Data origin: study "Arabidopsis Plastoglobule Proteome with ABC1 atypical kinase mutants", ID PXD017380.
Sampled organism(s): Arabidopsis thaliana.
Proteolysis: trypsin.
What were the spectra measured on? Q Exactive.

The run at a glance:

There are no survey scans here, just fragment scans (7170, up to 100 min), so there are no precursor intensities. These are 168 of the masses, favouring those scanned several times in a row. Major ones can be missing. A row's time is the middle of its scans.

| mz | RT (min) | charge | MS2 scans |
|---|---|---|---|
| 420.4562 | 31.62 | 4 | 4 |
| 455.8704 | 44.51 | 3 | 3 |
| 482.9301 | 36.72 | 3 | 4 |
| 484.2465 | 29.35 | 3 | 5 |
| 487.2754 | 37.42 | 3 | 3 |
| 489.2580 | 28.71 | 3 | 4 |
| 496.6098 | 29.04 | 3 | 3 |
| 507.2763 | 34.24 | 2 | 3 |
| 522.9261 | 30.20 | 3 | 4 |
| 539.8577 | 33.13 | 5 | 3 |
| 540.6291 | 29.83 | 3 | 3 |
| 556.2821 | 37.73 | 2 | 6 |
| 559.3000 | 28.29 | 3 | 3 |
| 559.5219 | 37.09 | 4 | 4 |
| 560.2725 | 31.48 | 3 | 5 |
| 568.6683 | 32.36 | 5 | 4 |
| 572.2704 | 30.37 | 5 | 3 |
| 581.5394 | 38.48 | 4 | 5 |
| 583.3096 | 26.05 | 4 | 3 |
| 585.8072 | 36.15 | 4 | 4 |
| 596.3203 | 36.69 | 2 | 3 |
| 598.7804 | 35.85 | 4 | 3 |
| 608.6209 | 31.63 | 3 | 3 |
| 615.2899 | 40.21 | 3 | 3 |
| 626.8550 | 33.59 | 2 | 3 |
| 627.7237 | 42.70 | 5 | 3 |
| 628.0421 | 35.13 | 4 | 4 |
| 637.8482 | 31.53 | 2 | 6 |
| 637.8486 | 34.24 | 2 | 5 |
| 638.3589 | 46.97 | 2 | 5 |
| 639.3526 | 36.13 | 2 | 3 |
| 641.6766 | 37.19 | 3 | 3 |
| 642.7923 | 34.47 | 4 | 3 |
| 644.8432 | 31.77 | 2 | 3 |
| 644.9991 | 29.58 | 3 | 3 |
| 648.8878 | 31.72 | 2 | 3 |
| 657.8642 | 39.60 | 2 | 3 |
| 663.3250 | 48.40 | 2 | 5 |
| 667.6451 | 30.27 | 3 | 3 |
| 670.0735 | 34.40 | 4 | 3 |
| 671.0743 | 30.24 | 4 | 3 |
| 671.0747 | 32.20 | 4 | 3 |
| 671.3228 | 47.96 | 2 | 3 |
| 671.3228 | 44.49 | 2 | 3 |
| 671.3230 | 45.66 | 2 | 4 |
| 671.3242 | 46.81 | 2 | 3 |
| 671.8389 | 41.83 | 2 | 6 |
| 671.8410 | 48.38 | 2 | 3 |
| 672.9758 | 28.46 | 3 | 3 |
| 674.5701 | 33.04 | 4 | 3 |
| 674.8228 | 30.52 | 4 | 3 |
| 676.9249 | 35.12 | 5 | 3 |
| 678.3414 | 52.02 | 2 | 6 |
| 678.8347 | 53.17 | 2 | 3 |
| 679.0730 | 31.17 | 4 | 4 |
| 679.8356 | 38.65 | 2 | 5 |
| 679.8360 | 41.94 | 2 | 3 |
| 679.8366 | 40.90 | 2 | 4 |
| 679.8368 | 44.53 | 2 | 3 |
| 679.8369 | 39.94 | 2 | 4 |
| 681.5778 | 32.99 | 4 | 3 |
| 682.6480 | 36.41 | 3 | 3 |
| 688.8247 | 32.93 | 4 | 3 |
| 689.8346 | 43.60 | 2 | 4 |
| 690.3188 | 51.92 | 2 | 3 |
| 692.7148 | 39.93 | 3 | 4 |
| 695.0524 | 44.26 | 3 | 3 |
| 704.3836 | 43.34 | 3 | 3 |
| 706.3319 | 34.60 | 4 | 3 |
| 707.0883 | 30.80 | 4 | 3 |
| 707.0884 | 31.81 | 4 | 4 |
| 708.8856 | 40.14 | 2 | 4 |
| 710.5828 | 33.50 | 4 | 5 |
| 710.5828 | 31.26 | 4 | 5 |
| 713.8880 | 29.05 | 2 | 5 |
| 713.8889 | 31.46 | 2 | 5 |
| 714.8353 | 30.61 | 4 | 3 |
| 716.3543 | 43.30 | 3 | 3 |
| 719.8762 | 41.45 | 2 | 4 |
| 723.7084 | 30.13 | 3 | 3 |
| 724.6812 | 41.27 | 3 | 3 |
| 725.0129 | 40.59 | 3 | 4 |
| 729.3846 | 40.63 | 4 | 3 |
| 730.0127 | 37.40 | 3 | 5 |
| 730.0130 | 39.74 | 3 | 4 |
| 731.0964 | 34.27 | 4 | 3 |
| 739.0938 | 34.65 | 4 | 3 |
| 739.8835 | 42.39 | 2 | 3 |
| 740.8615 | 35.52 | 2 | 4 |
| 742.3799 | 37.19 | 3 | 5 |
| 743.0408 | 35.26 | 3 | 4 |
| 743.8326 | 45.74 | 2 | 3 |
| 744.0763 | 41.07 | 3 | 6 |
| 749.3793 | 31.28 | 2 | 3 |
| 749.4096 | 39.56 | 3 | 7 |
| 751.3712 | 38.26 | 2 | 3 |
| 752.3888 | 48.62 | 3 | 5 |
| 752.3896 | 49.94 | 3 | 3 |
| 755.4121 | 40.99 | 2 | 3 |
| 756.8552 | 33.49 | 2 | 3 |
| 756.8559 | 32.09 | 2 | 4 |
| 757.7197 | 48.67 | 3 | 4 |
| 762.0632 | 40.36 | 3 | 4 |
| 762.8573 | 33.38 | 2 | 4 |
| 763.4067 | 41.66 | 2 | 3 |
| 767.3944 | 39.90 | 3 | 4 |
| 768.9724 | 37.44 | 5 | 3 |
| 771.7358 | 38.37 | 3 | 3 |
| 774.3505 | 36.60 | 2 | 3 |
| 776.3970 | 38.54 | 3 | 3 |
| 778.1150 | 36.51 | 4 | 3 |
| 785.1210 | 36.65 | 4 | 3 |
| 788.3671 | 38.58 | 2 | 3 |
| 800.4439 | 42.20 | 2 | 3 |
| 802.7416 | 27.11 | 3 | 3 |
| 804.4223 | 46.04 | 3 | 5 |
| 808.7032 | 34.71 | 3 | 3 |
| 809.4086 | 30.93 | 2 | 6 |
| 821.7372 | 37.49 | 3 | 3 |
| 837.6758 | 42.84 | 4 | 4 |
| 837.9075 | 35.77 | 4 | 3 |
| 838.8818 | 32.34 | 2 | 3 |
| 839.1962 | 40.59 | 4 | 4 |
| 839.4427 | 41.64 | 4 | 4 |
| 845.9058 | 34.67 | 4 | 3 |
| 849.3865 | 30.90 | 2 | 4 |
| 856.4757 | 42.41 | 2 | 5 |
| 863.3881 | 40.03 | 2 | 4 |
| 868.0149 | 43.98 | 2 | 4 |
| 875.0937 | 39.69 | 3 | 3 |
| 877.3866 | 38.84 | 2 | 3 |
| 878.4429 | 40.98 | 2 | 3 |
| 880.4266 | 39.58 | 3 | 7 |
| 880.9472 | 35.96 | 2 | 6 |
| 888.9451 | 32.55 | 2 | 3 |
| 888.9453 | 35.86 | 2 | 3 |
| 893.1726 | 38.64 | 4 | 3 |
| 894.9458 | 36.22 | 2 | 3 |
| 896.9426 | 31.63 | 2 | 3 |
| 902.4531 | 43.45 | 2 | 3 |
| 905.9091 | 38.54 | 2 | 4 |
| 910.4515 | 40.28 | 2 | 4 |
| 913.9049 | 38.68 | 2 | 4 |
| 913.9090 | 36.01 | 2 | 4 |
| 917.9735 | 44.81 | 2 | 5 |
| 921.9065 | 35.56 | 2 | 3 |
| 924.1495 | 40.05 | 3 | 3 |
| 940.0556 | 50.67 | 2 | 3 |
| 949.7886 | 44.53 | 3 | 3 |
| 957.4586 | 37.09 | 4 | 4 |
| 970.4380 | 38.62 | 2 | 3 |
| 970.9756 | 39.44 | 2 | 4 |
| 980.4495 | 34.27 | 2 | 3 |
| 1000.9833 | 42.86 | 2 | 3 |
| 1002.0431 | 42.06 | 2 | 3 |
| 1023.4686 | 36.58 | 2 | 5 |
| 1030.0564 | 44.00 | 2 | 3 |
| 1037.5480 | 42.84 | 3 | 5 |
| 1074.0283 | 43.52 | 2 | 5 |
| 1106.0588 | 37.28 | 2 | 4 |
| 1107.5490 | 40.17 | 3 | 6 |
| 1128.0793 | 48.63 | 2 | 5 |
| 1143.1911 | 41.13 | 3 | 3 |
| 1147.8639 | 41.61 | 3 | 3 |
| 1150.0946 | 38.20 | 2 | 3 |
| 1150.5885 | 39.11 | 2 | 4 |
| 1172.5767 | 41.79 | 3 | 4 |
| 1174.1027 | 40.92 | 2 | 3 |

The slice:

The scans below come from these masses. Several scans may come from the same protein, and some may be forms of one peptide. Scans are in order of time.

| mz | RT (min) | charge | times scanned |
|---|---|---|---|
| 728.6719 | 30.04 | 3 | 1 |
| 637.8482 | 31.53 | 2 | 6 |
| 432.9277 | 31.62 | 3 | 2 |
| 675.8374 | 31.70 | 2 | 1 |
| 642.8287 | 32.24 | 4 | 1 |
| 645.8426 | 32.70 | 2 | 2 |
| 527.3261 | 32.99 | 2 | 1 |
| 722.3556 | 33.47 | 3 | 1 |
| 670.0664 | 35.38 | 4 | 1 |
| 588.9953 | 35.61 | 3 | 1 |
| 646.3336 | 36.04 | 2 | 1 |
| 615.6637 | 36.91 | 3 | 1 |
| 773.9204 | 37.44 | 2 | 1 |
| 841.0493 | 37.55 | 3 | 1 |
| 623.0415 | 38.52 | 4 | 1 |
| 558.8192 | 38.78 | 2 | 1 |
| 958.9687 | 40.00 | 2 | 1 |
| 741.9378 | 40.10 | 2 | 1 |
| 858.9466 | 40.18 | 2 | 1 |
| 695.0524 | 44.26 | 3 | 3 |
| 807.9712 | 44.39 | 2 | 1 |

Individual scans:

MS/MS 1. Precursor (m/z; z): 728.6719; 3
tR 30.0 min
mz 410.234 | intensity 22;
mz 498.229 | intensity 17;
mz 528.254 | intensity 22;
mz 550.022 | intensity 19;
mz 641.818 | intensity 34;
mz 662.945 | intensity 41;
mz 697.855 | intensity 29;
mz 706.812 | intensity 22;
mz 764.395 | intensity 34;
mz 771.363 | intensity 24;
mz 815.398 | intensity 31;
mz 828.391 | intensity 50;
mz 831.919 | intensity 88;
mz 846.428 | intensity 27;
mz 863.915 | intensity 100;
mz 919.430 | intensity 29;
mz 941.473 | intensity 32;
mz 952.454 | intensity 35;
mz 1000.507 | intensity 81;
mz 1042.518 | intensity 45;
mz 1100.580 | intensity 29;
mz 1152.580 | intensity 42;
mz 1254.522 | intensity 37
Ion assignments:
528.254 → y4
815.398 → y7
952.454 → y8
1152.580 → y10
697.855 → y12^2
771.363 → y13^2
863.915 → y15^2
831.919 → y15-64^2
919.430 → y16-17^2
What it could be:
1. AEEQGQM(ox)IESLHTSVAM(ox)YK (0.90)
Source protein: Nuclear-pore anchor (NUA, A4GSN8)

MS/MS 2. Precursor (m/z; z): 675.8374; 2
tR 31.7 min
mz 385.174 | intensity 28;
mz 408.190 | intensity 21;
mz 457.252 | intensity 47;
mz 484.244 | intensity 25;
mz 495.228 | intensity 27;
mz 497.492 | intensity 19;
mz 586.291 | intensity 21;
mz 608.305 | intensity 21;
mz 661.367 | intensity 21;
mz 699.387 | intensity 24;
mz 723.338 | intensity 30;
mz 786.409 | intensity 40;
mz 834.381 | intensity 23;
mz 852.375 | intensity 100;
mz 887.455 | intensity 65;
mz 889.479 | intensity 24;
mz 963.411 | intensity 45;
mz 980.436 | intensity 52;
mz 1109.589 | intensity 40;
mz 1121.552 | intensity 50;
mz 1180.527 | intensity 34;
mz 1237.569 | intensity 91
Ion assignments:
408.190 → y3
608.305 → y5
723.338 → y6
852.375 → y7
980.436 → y8
1237.569 → y11
963.411 → y8-17
What it could be:
1. IGSLQEDLSSC(pam)K (0.75)
Source protein: Nuclear-pore anchor (NUA, A4GSN8), if the peptide is right

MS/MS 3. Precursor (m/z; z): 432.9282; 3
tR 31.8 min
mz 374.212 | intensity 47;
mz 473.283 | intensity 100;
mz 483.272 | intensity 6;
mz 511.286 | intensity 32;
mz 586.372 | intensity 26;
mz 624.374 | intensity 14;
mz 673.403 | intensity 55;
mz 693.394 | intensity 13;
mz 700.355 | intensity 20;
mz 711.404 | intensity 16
Ion assignments:
374.212 → y3
473.283 → y4
586.372 → y5
673.403 → y6
511.286 → b5
624.374 → b6
711.404 → b7
693.394 → b7-18
What it could be:
1. DKPVALSIVQAR (0.90)
Source protein: Photosystem I P700 chlorophyll a apoprotein A2 (psaB, P56767)

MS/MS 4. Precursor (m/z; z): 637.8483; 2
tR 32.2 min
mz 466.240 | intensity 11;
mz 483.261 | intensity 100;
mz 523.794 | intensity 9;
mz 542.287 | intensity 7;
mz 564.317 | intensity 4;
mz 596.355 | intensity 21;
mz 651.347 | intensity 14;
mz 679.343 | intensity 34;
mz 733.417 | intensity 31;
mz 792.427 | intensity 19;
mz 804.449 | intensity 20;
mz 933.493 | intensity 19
Ion assignments:
483.261 → y5
596.355 → y6
733.417 → y7
804.449 → y8
933.493 → y9
523.794 → y10^2
542.287 → b5
679.343 → b6
792.427 → b7
466.240 → y5-17
651.347 → a6
What it could be:
1. DLLEAHIPPGGR (0.99)
Source protein: Photosystem I P700 chlorophyll a apoprotein A2 (psaB, P56767)

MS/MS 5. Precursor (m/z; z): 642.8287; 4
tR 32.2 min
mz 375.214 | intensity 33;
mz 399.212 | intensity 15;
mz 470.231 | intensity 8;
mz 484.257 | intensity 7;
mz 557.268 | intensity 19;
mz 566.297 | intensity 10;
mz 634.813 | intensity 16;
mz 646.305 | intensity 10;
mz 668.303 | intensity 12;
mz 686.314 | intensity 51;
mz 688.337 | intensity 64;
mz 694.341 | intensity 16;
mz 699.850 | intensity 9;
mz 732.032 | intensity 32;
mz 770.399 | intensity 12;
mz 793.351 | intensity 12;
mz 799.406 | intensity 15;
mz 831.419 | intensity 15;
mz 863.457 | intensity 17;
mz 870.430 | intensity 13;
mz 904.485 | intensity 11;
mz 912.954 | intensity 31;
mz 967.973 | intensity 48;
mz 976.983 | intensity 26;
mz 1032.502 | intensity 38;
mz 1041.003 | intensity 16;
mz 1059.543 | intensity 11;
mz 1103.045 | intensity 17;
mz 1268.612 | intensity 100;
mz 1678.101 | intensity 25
Ion assignments:
470.231 → y4
557.268 → y5
686.314 → y6
799.406 → y7
870.430 → y8
1268.612 → y12
634.813 → y12^2
831.419 → y16^2
912.954 → y17^2
976.983 → y18^2
1041.003 → y19^2
694.341 → y19^3
732.032 → y20^3
668.303 → y6-18
967.973 → y18-18^2
1032.502 → y19-17^2
What it could be:
1. NFLIQQYAGHKPSVDAIESAHDK (0.99)
Source protein: Protein CHAPERONE-LIKE PROTEIN OF POR1, chloroplastic (C24_LOCUS15357, A0A5S9XJR6)

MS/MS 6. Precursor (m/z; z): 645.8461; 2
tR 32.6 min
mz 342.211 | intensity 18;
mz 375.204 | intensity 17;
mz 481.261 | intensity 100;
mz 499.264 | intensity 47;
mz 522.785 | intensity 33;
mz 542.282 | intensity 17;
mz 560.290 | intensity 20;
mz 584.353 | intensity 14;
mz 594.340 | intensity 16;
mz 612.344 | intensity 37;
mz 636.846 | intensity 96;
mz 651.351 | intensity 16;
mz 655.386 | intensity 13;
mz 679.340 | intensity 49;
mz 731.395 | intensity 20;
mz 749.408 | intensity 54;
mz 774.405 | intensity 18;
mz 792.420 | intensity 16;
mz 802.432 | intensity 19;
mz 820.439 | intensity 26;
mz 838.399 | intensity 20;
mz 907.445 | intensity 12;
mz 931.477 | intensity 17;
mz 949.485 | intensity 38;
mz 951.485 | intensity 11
Ion assignments:
499.264 → y5
612.344 → y6
749.408 → y7
375.204 → y7^2
820.439 → y8
949.485 → y9
542.282 → b5
679.340 → b6
792.420 → b7
931.477 → y9-18
522.785 → y10-18^2
774.405 → b7-18
636.846 → p-18^2
What it could be:
1. DLLEAHIPP(ox)GGR (0.35)
Source protein: Photosystem I P700 chlorophyll a apoprotein A2 (psaB, P56767), if the peptide is right

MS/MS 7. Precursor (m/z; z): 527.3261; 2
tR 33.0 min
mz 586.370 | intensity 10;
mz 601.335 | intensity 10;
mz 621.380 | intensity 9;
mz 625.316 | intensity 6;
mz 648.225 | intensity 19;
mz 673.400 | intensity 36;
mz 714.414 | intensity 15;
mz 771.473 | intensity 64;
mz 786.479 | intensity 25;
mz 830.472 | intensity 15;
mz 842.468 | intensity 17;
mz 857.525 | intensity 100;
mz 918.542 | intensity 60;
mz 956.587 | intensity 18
Ion assignments:
586.370 → y5
673.400 → y6
786.479 → y7
857.525 → y8
956.587 → y9
What it could be:
1. PVALSIVQAR (0.99)
Source protein: Photosystem I P700 chlorophyll a apoprotein A2 (psaB, P56767)

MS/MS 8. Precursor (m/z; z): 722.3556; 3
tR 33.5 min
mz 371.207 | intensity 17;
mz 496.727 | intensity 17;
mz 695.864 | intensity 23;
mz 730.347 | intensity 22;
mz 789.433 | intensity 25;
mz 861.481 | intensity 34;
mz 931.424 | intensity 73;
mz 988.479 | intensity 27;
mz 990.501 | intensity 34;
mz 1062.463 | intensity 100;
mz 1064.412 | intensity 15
Ion assignments:
861.481 → y8
990.501 → y9
371.207 → b3
730.347 → b7
931.424 → b9
1062.463 → b10
What it could be:
1. RVDNSGTSNMIEESQAVISK (0.90)
Source protein: Nuclear-pore anchor (NUA, A4GSN8)

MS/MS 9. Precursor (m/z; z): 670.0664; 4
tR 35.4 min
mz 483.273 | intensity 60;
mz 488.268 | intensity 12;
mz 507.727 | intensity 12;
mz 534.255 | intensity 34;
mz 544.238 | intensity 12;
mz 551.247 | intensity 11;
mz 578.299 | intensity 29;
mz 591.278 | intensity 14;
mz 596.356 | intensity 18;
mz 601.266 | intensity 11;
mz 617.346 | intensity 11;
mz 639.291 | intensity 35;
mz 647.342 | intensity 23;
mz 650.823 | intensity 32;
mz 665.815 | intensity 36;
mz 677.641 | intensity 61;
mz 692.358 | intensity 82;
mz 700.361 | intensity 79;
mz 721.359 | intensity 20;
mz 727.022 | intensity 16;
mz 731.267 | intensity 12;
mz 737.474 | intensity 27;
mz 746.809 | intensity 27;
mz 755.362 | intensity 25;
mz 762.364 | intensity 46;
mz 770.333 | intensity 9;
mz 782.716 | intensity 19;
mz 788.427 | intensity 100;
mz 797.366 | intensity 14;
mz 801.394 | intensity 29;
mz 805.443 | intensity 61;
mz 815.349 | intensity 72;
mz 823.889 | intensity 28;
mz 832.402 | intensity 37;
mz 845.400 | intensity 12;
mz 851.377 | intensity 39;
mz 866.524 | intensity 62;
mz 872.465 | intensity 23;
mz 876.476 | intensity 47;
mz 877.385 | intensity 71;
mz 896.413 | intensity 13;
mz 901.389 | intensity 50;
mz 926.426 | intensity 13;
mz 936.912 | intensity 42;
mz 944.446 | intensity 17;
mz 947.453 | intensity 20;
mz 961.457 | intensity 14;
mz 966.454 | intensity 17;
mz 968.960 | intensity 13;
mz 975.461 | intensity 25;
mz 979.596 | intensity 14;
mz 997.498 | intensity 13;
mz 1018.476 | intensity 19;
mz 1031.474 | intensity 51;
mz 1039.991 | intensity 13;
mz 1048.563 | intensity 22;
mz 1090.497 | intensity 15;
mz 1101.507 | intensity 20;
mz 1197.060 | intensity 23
Ion assignments:
534.255 → y4
647.342 → y5
762.364 → y6
877.385 → y7
507.727 → y8^2
1101.507 → y9
551.247 → y9^2
746.809 → y12^2
815.349 → y13^2
901.389 → y15^2
601.266 → y15^3
936.912 → y16^2
488.268 → b3
692.358 → b5
805.443 → b6
876.476 → b7
1048.563 → b9
650.823 → b11^2
832.402 → b14^2
639.291 → b16^3
677.641 → b17^3
788.427 → b6-17
823.889 → b14-17^2
665.815 → p-17^4
What it could be:
1. RIW(diox)FGIATAHDFESHDDITEER (0.85)
Source protein: Photosystem I P700 chlorophyll a apoprotein A2 (psaB, P56767)

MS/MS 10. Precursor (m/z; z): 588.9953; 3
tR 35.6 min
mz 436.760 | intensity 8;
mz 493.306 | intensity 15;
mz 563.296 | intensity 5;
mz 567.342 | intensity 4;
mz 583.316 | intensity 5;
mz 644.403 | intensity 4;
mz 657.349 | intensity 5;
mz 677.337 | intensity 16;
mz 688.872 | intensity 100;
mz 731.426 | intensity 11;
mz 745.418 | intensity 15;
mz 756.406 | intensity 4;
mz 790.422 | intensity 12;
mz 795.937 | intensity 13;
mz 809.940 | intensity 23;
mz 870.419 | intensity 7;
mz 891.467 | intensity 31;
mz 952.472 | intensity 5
Ion assignments:
436.760 → b7^2
493.306 → b8^2
688.872 → b11^2
745.418 → b12^2
809.940 → b13^2
795.937 → y13-18^2
657.349 → b5-17
756.406 → b6-17
583.316 → p-17^3
What it could be:
1. RRPYTVVLFDEIEK (0.75)
2. RRPYSVILFDEIEK (0.05)
The fragments do not clearly separate these candidates.

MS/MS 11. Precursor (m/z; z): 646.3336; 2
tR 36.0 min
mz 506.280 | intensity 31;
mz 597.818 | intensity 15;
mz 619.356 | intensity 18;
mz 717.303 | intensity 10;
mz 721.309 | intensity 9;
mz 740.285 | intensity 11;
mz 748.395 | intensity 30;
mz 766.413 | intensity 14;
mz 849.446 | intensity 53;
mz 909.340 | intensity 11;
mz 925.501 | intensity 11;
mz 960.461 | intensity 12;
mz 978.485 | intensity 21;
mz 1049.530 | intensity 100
Ion assignments:
506.280 → y4
619.356 → y5
748.395 → y6
849.446 → y7
978.485 → y8
1049.530 → y9
960.461 → y8-18
What it could be:
1. EIAETEISLMR (0.99)
Source protein: Nuclear-pore anchor (NUA, A4GSN8)

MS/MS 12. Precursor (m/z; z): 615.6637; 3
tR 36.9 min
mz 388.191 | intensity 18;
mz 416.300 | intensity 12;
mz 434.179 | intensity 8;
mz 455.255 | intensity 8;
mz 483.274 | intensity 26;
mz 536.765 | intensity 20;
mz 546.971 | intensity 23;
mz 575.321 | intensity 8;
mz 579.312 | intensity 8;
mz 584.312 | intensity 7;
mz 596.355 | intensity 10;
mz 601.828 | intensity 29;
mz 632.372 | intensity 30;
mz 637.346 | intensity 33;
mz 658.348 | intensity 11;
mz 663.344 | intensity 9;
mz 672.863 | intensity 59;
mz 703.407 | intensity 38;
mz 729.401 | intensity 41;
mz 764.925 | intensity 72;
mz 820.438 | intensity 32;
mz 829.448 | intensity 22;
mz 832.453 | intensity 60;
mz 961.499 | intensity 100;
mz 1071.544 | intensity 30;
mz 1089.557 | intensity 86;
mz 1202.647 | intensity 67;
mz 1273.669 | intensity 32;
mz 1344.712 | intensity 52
Ion assignments:
416.300 → y3
632.372 → y5
703.407 → y6
832.453 → y7
961.499 → y8
1089.557 → y9
1202.647 → y10
601.828 → y10^2
1273.669 → y11
637.346 → y11^2
1344.712 → y12
672.863 → y12^2
729.401 → y13^2
764.925 → y14^2
1071.544 → y9-18
536.765 → y9-17^2
820.438 → y15-17^2
What it could be:
1. TSQALAALQEEASELRK (0.99)
Source protein: Nuclear-pore anchor (NUA, A4GSN8)

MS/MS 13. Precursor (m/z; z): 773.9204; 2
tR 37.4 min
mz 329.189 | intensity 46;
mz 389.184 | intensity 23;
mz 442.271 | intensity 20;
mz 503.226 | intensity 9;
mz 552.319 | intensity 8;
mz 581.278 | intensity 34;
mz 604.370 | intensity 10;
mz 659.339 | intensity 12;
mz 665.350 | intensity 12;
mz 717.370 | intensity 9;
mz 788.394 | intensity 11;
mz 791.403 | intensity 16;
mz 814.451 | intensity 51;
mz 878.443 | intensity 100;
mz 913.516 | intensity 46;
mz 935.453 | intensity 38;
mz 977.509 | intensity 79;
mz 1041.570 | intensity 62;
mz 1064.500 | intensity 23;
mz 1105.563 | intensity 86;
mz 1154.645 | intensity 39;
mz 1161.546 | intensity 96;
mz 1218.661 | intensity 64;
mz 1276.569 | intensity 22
Ion assignments:
791.403 → y6
878.443 → y7
977.509 → y8
1105.563 → y9
1218.661 → y10
442.271 → b4
913.516 → y8-64
1041.570 → y9-64
665.350 → y11-17^2
552.319 → b5-18
What it could be:
1. SLQLQVSEM(ox)NLLR (0.90)
Source protein: Nuclear-pore anchor (NUA, A4GSN8)
Likely also present: AAEDPEFETFYTK/2 at m/z 774.35, with y5 659.339, y7 935.453, y8 1064.500, y9 1161.546, y10 1276.569

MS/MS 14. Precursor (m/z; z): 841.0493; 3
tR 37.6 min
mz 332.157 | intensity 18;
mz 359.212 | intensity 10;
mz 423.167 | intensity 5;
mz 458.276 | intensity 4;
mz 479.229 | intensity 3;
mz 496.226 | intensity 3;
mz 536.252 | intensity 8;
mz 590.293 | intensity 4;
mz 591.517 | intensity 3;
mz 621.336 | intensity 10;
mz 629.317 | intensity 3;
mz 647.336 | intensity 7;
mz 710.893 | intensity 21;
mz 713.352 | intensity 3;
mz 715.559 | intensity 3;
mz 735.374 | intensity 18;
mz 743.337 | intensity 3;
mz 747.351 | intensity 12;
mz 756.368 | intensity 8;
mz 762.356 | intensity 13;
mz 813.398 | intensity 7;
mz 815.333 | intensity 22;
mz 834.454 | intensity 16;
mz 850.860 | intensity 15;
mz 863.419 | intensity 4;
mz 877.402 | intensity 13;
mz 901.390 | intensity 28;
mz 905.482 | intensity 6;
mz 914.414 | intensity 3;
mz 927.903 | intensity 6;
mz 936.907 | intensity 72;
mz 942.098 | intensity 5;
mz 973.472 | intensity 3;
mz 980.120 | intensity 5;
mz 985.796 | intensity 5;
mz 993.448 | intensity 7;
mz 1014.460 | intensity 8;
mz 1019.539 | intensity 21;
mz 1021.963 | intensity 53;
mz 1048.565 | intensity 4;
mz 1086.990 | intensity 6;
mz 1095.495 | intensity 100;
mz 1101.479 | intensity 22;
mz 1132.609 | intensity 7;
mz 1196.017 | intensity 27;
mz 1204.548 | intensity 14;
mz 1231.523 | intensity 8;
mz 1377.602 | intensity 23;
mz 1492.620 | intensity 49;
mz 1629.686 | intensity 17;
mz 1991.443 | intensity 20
Against scan 9, the neutral mass is about 156.11 Da lighter. Recurring here: scan 9's y5, y6, y7, y13^2, y15^2 and y16^2. Moved by the same mass: that scan's b3 to 332.157 (b2 here), b5 to 536.252 (b4 here).
Ion assignments:
647.336 → y5
762.356 → y6
877.402 → y7
1014.460 → y8
1101.479 → y9
1377.602 → y11
1492.620 → y12
1629.686 → y13
815.333 → y13^2
850.860 → y14^2
901.390 → y15^2
936.907 → y16^2
993.448 → y17^2
1021.963 → y18^2
1095.495 → y19^2
1204.548 → y20^2
332.157 → b2
479.229 → b3
536.252 → b4
629.317 → y5-18
927.903 → y16-18^2
1086.990 → y19-17^2
1196.017 → y20-17^2
423.167 → internal W(diox)FG
What it could be:
1. IW(diox)FGIATAHDFESHDDITEER (0.90)
Source protein: Photosystem I P700 chlorophyll a apoprotein A2 (psaB, P56767)

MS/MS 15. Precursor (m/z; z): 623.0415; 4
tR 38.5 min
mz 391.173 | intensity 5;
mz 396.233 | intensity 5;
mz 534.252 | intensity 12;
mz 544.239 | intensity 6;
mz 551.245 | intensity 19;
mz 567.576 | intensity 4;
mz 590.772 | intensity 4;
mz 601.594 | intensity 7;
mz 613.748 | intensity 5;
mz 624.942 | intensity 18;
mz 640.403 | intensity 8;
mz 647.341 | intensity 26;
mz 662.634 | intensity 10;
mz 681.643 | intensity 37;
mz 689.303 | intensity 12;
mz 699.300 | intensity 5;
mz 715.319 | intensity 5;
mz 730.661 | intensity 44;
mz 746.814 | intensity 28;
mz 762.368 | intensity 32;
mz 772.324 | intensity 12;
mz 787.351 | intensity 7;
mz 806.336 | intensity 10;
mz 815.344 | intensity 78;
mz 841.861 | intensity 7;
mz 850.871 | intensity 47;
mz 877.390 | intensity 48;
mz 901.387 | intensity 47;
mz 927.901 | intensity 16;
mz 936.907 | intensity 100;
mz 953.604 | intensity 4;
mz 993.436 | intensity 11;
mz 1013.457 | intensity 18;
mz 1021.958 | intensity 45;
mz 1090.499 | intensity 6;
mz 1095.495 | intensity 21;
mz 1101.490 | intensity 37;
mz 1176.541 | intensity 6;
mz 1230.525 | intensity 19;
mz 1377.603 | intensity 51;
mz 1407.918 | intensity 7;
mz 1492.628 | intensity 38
Against scan 14, the neutral mass is about 31.99 Da lighter. Shared peaks include scan 14's y12, y13^2, y14^2, y15^2, y16^2, y17^2, y18^2 and y19^2.
Ion assignments:
534.252 → y4
647.341 → y5
762.368 → y6
877.390 → y7
1101.490 → y9
551.245 → y9^2
1230.525 → y10
1377.603 → y11
689.303 → y11^2
1492.628 → y12
746.814 → y12^2
815.344 → y13^2
850.871 → y14^2
567.576 → y14^3
901.387 → y15^2
936.907 → y16^2
624.942 → y16^3
993.436 → y17^2
662.634 → y17^3
1021.958 → y18^2
681.643 → y18^3
1095.495 → y19^2
730.661 → y19^3
806.336 → y13-18^2
841.861 → y14-18^2
927.901 → y16-18^2
1013.457 → y18-17^2
What it could be:
1. IWFGIATAHDFESHDDITEER (0.99)
Source protein: Photosystem I P700 chlorophyll a apoprotein A2 (psaB, P56767)

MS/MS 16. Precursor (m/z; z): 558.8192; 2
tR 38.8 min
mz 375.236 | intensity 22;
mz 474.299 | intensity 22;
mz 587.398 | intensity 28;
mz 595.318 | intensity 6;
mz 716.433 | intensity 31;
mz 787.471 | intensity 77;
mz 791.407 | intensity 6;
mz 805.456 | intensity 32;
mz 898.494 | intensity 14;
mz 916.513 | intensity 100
Ion assignments:
375.236 → y3
716.433 → y6
787.471 → y7
916.513 → y8
898.494 → y8-18
What it could be:
1. SLEAELVSLR (0.99)
Source protein: Nuclear-pore anchor (NUA, A4GSN8)

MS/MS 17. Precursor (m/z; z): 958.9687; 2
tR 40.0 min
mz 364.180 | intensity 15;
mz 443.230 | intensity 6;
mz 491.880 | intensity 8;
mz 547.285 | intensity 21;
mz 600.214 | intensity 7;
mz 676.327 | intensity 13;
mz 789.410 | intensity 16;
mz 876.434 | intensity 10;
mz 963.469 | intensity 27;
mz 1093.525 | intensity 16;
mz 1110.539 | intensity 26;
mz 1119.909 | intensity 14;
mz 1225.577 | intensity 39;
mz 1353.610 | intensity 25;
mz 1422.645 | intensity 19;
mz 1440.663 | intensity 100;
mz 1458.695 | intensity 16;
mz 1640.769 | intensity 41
Ion assignments:
547.285 → y5
676.327 → y6
789.410 → y7
876.434 → y8
963.469 → y9
1110.539 → y10
1225.577 → y11
1353.610 → y12
1440.663 → y13
1640.769 → y15
364.180 → b3
443.230 → y4-17
1093.525 → y10-17
1422.645 → y13-18
What it could be:
1. YLSLSQDFSSLESQNAK (0.99)
Source protein: Nuclear-pore anchor (NUA, A4GSN8)

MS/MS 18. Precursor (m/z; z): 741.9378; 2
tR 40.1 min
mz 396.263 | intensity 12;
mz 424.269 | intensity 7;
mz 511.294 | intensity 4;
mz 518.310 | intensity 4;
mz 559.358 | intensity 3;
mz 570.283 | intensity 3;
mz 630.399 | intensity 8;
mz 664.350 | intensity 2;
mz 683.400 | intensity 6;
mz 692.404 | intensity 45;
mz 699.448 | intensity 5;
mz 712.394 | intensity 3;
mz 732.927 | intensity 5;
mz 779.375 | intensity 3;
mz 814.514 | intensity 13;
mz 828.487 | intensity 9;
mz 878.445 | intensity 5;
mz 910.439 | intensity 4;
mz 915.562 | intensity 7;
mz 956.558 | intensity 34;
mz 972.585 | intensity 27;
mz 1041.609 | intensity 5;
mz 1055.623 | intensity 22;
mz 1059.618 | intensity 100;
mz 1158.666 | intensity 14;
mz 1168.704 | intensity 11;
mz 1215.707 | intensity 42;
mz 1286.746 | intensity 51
Ion assignments:
559.358 → y5
630.399 → y6
814.514 → y8
915.562 → y9
972.585 → y10
1059.618 → y11
1215.707 → y13
1286.746 → y14
692.404 → y15^2
511.294 → b6
1041.609 → y11-18
683.400 → y15-18^2
732.927 → p-18^2
What it could be:
1. VPAGVSGTALAASLLR (0.99)
Source protein: Nuclear-pore anchor (NUA, A4GSN8)

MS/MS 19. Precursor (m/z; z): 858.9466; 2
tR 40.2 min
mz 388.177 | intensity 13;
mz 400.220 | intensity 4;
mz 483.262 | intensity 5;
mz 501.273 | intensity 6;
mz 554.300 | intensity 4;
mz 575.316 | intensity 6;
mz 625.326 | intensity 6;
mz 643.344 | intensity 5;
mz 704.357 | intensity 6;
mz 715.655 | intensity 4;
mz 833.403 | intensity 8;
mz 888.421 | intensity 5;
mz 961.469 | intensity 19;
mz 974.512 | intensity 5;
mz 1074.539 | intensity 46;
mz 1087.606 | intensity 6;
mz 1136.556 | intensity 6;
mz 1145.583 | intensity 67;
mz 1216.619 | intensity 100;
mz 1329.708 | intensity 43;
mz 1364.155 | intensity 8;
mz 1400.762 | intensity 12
Relative to scan 12, the neutral mass is about 128.09 Da lighter. Shifted by that mass: that scan's y6 to 575.316 (y5 here), y7 to 704.357 (y6 here), y8 to 833.403 (y7 here), y9 to 961.469 (y8 here), y10 to 1074.539 (y9 here).
Ion assignments:
575.316 → y5
704.357 → y6
833.403 → y7
961.469 → y8
1074.539 → y9
1145.583 → y10
1216.619 → y11
1329.708 → y12
1400.762 → y13
388.177 → b4
501.273 → b5
643.344 → b7
400.220 → y3-17
483.262 → b5-18
554.300 → b6-18
625.326 → b7-18
What it could be:
1. TSQALAALQEEASELR (0.99)
Source protein: Nuclear-pore anchor (NUA, A4GSN8)

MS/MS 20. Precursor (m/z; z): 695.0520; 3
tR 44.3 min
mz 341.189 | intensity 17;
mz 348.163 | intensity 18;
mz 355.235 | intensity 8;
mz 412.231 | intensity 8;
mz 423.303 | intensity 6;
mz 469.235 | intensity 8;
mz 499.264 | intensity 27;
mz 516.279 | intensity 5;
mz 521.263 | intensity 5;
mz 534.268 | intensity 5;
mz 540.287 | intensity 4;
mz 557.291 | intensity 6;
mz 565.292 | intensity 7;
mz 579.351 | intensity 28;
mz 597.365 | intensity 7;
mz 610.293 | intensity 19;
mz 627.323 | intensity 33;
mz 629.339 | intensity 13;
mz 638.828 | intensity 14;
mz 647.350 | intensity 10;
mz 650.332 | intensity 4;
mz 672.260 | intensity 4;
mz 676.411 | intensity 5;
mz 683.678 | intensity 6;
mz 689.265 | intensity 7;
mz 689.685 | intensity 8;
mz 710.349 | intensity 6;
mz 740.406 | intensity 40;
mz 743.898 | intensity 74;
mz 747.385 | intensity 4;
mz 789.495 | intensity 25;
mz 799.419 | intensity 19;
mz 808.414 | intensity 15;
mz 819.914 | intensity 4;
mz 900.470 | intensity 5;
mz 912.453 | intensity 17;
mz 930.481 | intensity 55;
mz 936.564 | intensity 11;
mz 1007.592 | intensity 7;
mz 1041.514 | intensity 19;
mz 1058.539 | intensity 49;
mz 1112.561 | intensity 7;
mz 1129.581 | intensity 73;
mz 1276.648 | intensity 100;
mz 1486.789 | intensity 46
Ion assignments:
341.189 → y3
412.231 → y4
499.264 → y5
627.323 → y6
740.406 → y7
930.481 → y8
1058.539 → y9
1129.581 → y10
565.292 → y10^2
1276.648 → y11
638.828 → y11^2
1486.789 → y13
743.898 → y13^2
808.414 → y14^2
355.235 → b3
597.365 → b5
610.293 → y6-17
1041.514 → y9-17
521.263 → y9-17^2
1112.561 → y10-17
799.419 → y14-18^2
579.351 → b5-18
676.411 → b6-18
789.495 → b7-18
936.564 → b8-18
1007.592 → b9-18
747.385 → internal PIFAQW(kyn)
What it could be:
1. QILIEPIFAQW(kyn)IQSAHGK (0.90)
Source protein: Photosystem I P700 chlorophyll a apoprotein A2 (psaB, P56767)

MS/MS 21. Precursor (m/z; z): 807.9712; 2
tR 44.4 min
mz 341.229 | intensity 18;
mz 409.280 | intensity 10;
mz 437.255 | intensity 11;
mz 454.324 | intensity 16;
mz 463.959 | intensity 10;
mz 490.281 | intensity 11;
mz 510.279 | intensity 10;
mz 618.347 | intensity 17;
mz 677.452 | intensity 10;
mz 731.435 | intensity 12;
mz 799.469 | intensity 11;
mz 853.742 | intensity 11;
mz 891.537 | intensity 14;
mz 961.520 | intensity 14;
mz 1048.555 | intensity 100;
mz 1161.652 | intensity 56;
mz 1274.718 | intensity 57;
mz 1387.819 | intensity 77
Ion assignments:
490.281 → y4
618.347 → y5
731.435 → y6
961.520 → y8
1048.555 → y9
1161.652 → y10
1274.718 → y11
1387.819 → y12
799.469 → p-17^2
What it could be:
1. QVILLSETIQELTK (0.99)
Source protein: Nuclear-pore anchor (NUA, A4GSN8)

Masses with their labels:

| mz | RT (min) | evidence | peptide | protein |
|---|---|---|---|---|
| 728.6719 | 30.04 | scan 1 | AEEQGQM(ox)IESLHTSVAM(ox)YK | NUA |
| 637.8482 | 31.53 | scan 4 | DLLEAHIPPGGR | psaB |
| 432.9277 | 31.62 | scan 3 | DKPVALSIVQAR | psaB |
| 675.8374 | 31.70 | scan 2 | IGSLQEDLSSC(pam)K (uncertain) | NUA, if the peptide is right |
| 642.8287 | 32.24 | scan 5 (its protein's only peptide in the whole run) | NFLIQQYAGHKPSVDAIESAHDK | Protein CHAPERONE-LIKE PROTEIN OF POR1, chloroplastic (A0A5S9XJR6) (rests on one peptide) |
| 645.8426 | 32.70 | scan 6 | DLLEAHIPP(ox)GGR (only a guess) | psaB, if the peptide is right |
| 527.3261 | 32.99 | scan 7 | PVALSIVQAR | psaB |
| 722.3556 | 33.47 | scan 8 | RVDNSGTSNMIEESQAVISK | NUA |
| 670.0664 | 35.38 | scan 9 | RIW(diox)FGIATAHDFESHDDITEER | psaB |
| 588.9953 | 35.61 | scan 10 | RRPYTVVLFDEIEK (uncertain) | - |
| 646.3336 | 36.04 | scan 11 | EIAETEISLMR | NUA |
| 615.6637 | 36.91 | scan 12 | TSQALAALQEEASELRK | NUA |
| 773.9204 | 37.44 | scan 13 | SLQLQVSEM(ox)NLLR | NUA |
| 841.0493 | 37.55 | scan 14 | IW(diox)FGIATAHDFESHDDITEER | psaB |
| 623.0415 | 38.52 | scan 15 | IWFGIATAHDFESHDDITEER | psaB |
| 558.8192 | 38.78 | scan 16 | SLEAELVSLR | NUA |
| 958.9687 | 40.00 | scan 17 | YLSLSQDFSSLESQNAK | NUA |
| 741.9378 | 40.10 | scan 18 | VPAGVSGTALAASLLR | NUA |
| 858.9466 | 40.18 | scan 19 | TSQALAALQEEASELR | NUA |
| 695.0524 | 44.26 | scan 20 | QILIEPIFAQW(kyn)IQSAHGK | psaB |
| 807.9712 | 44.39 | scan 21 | QVILLSETIQELTK | NUA |

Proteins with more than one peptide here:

- Scans 1, 8, 11, 12, 13, 16, 17, 18, 19 and 21: 10 peptides of Nuclear-pore anchor (NUA, A4GSN8). These scans cover residues 61-77, 373-408, 625-643, 1002-1011, 1091-1121, 1213-1223 and 1266-1278 of its 2093 residues. Scan 2 may belong here too.
- Scans 3, 4, 7, 9, 14, 15 and 20: 6 peptides of Photosystem I P700 chlorophyll a apoprotein A2 (psaB, P56767). These scans cover residues 20-41, 303-314, 452-469 and 695-706 of its 734 residues. Scan 6 may belong here too.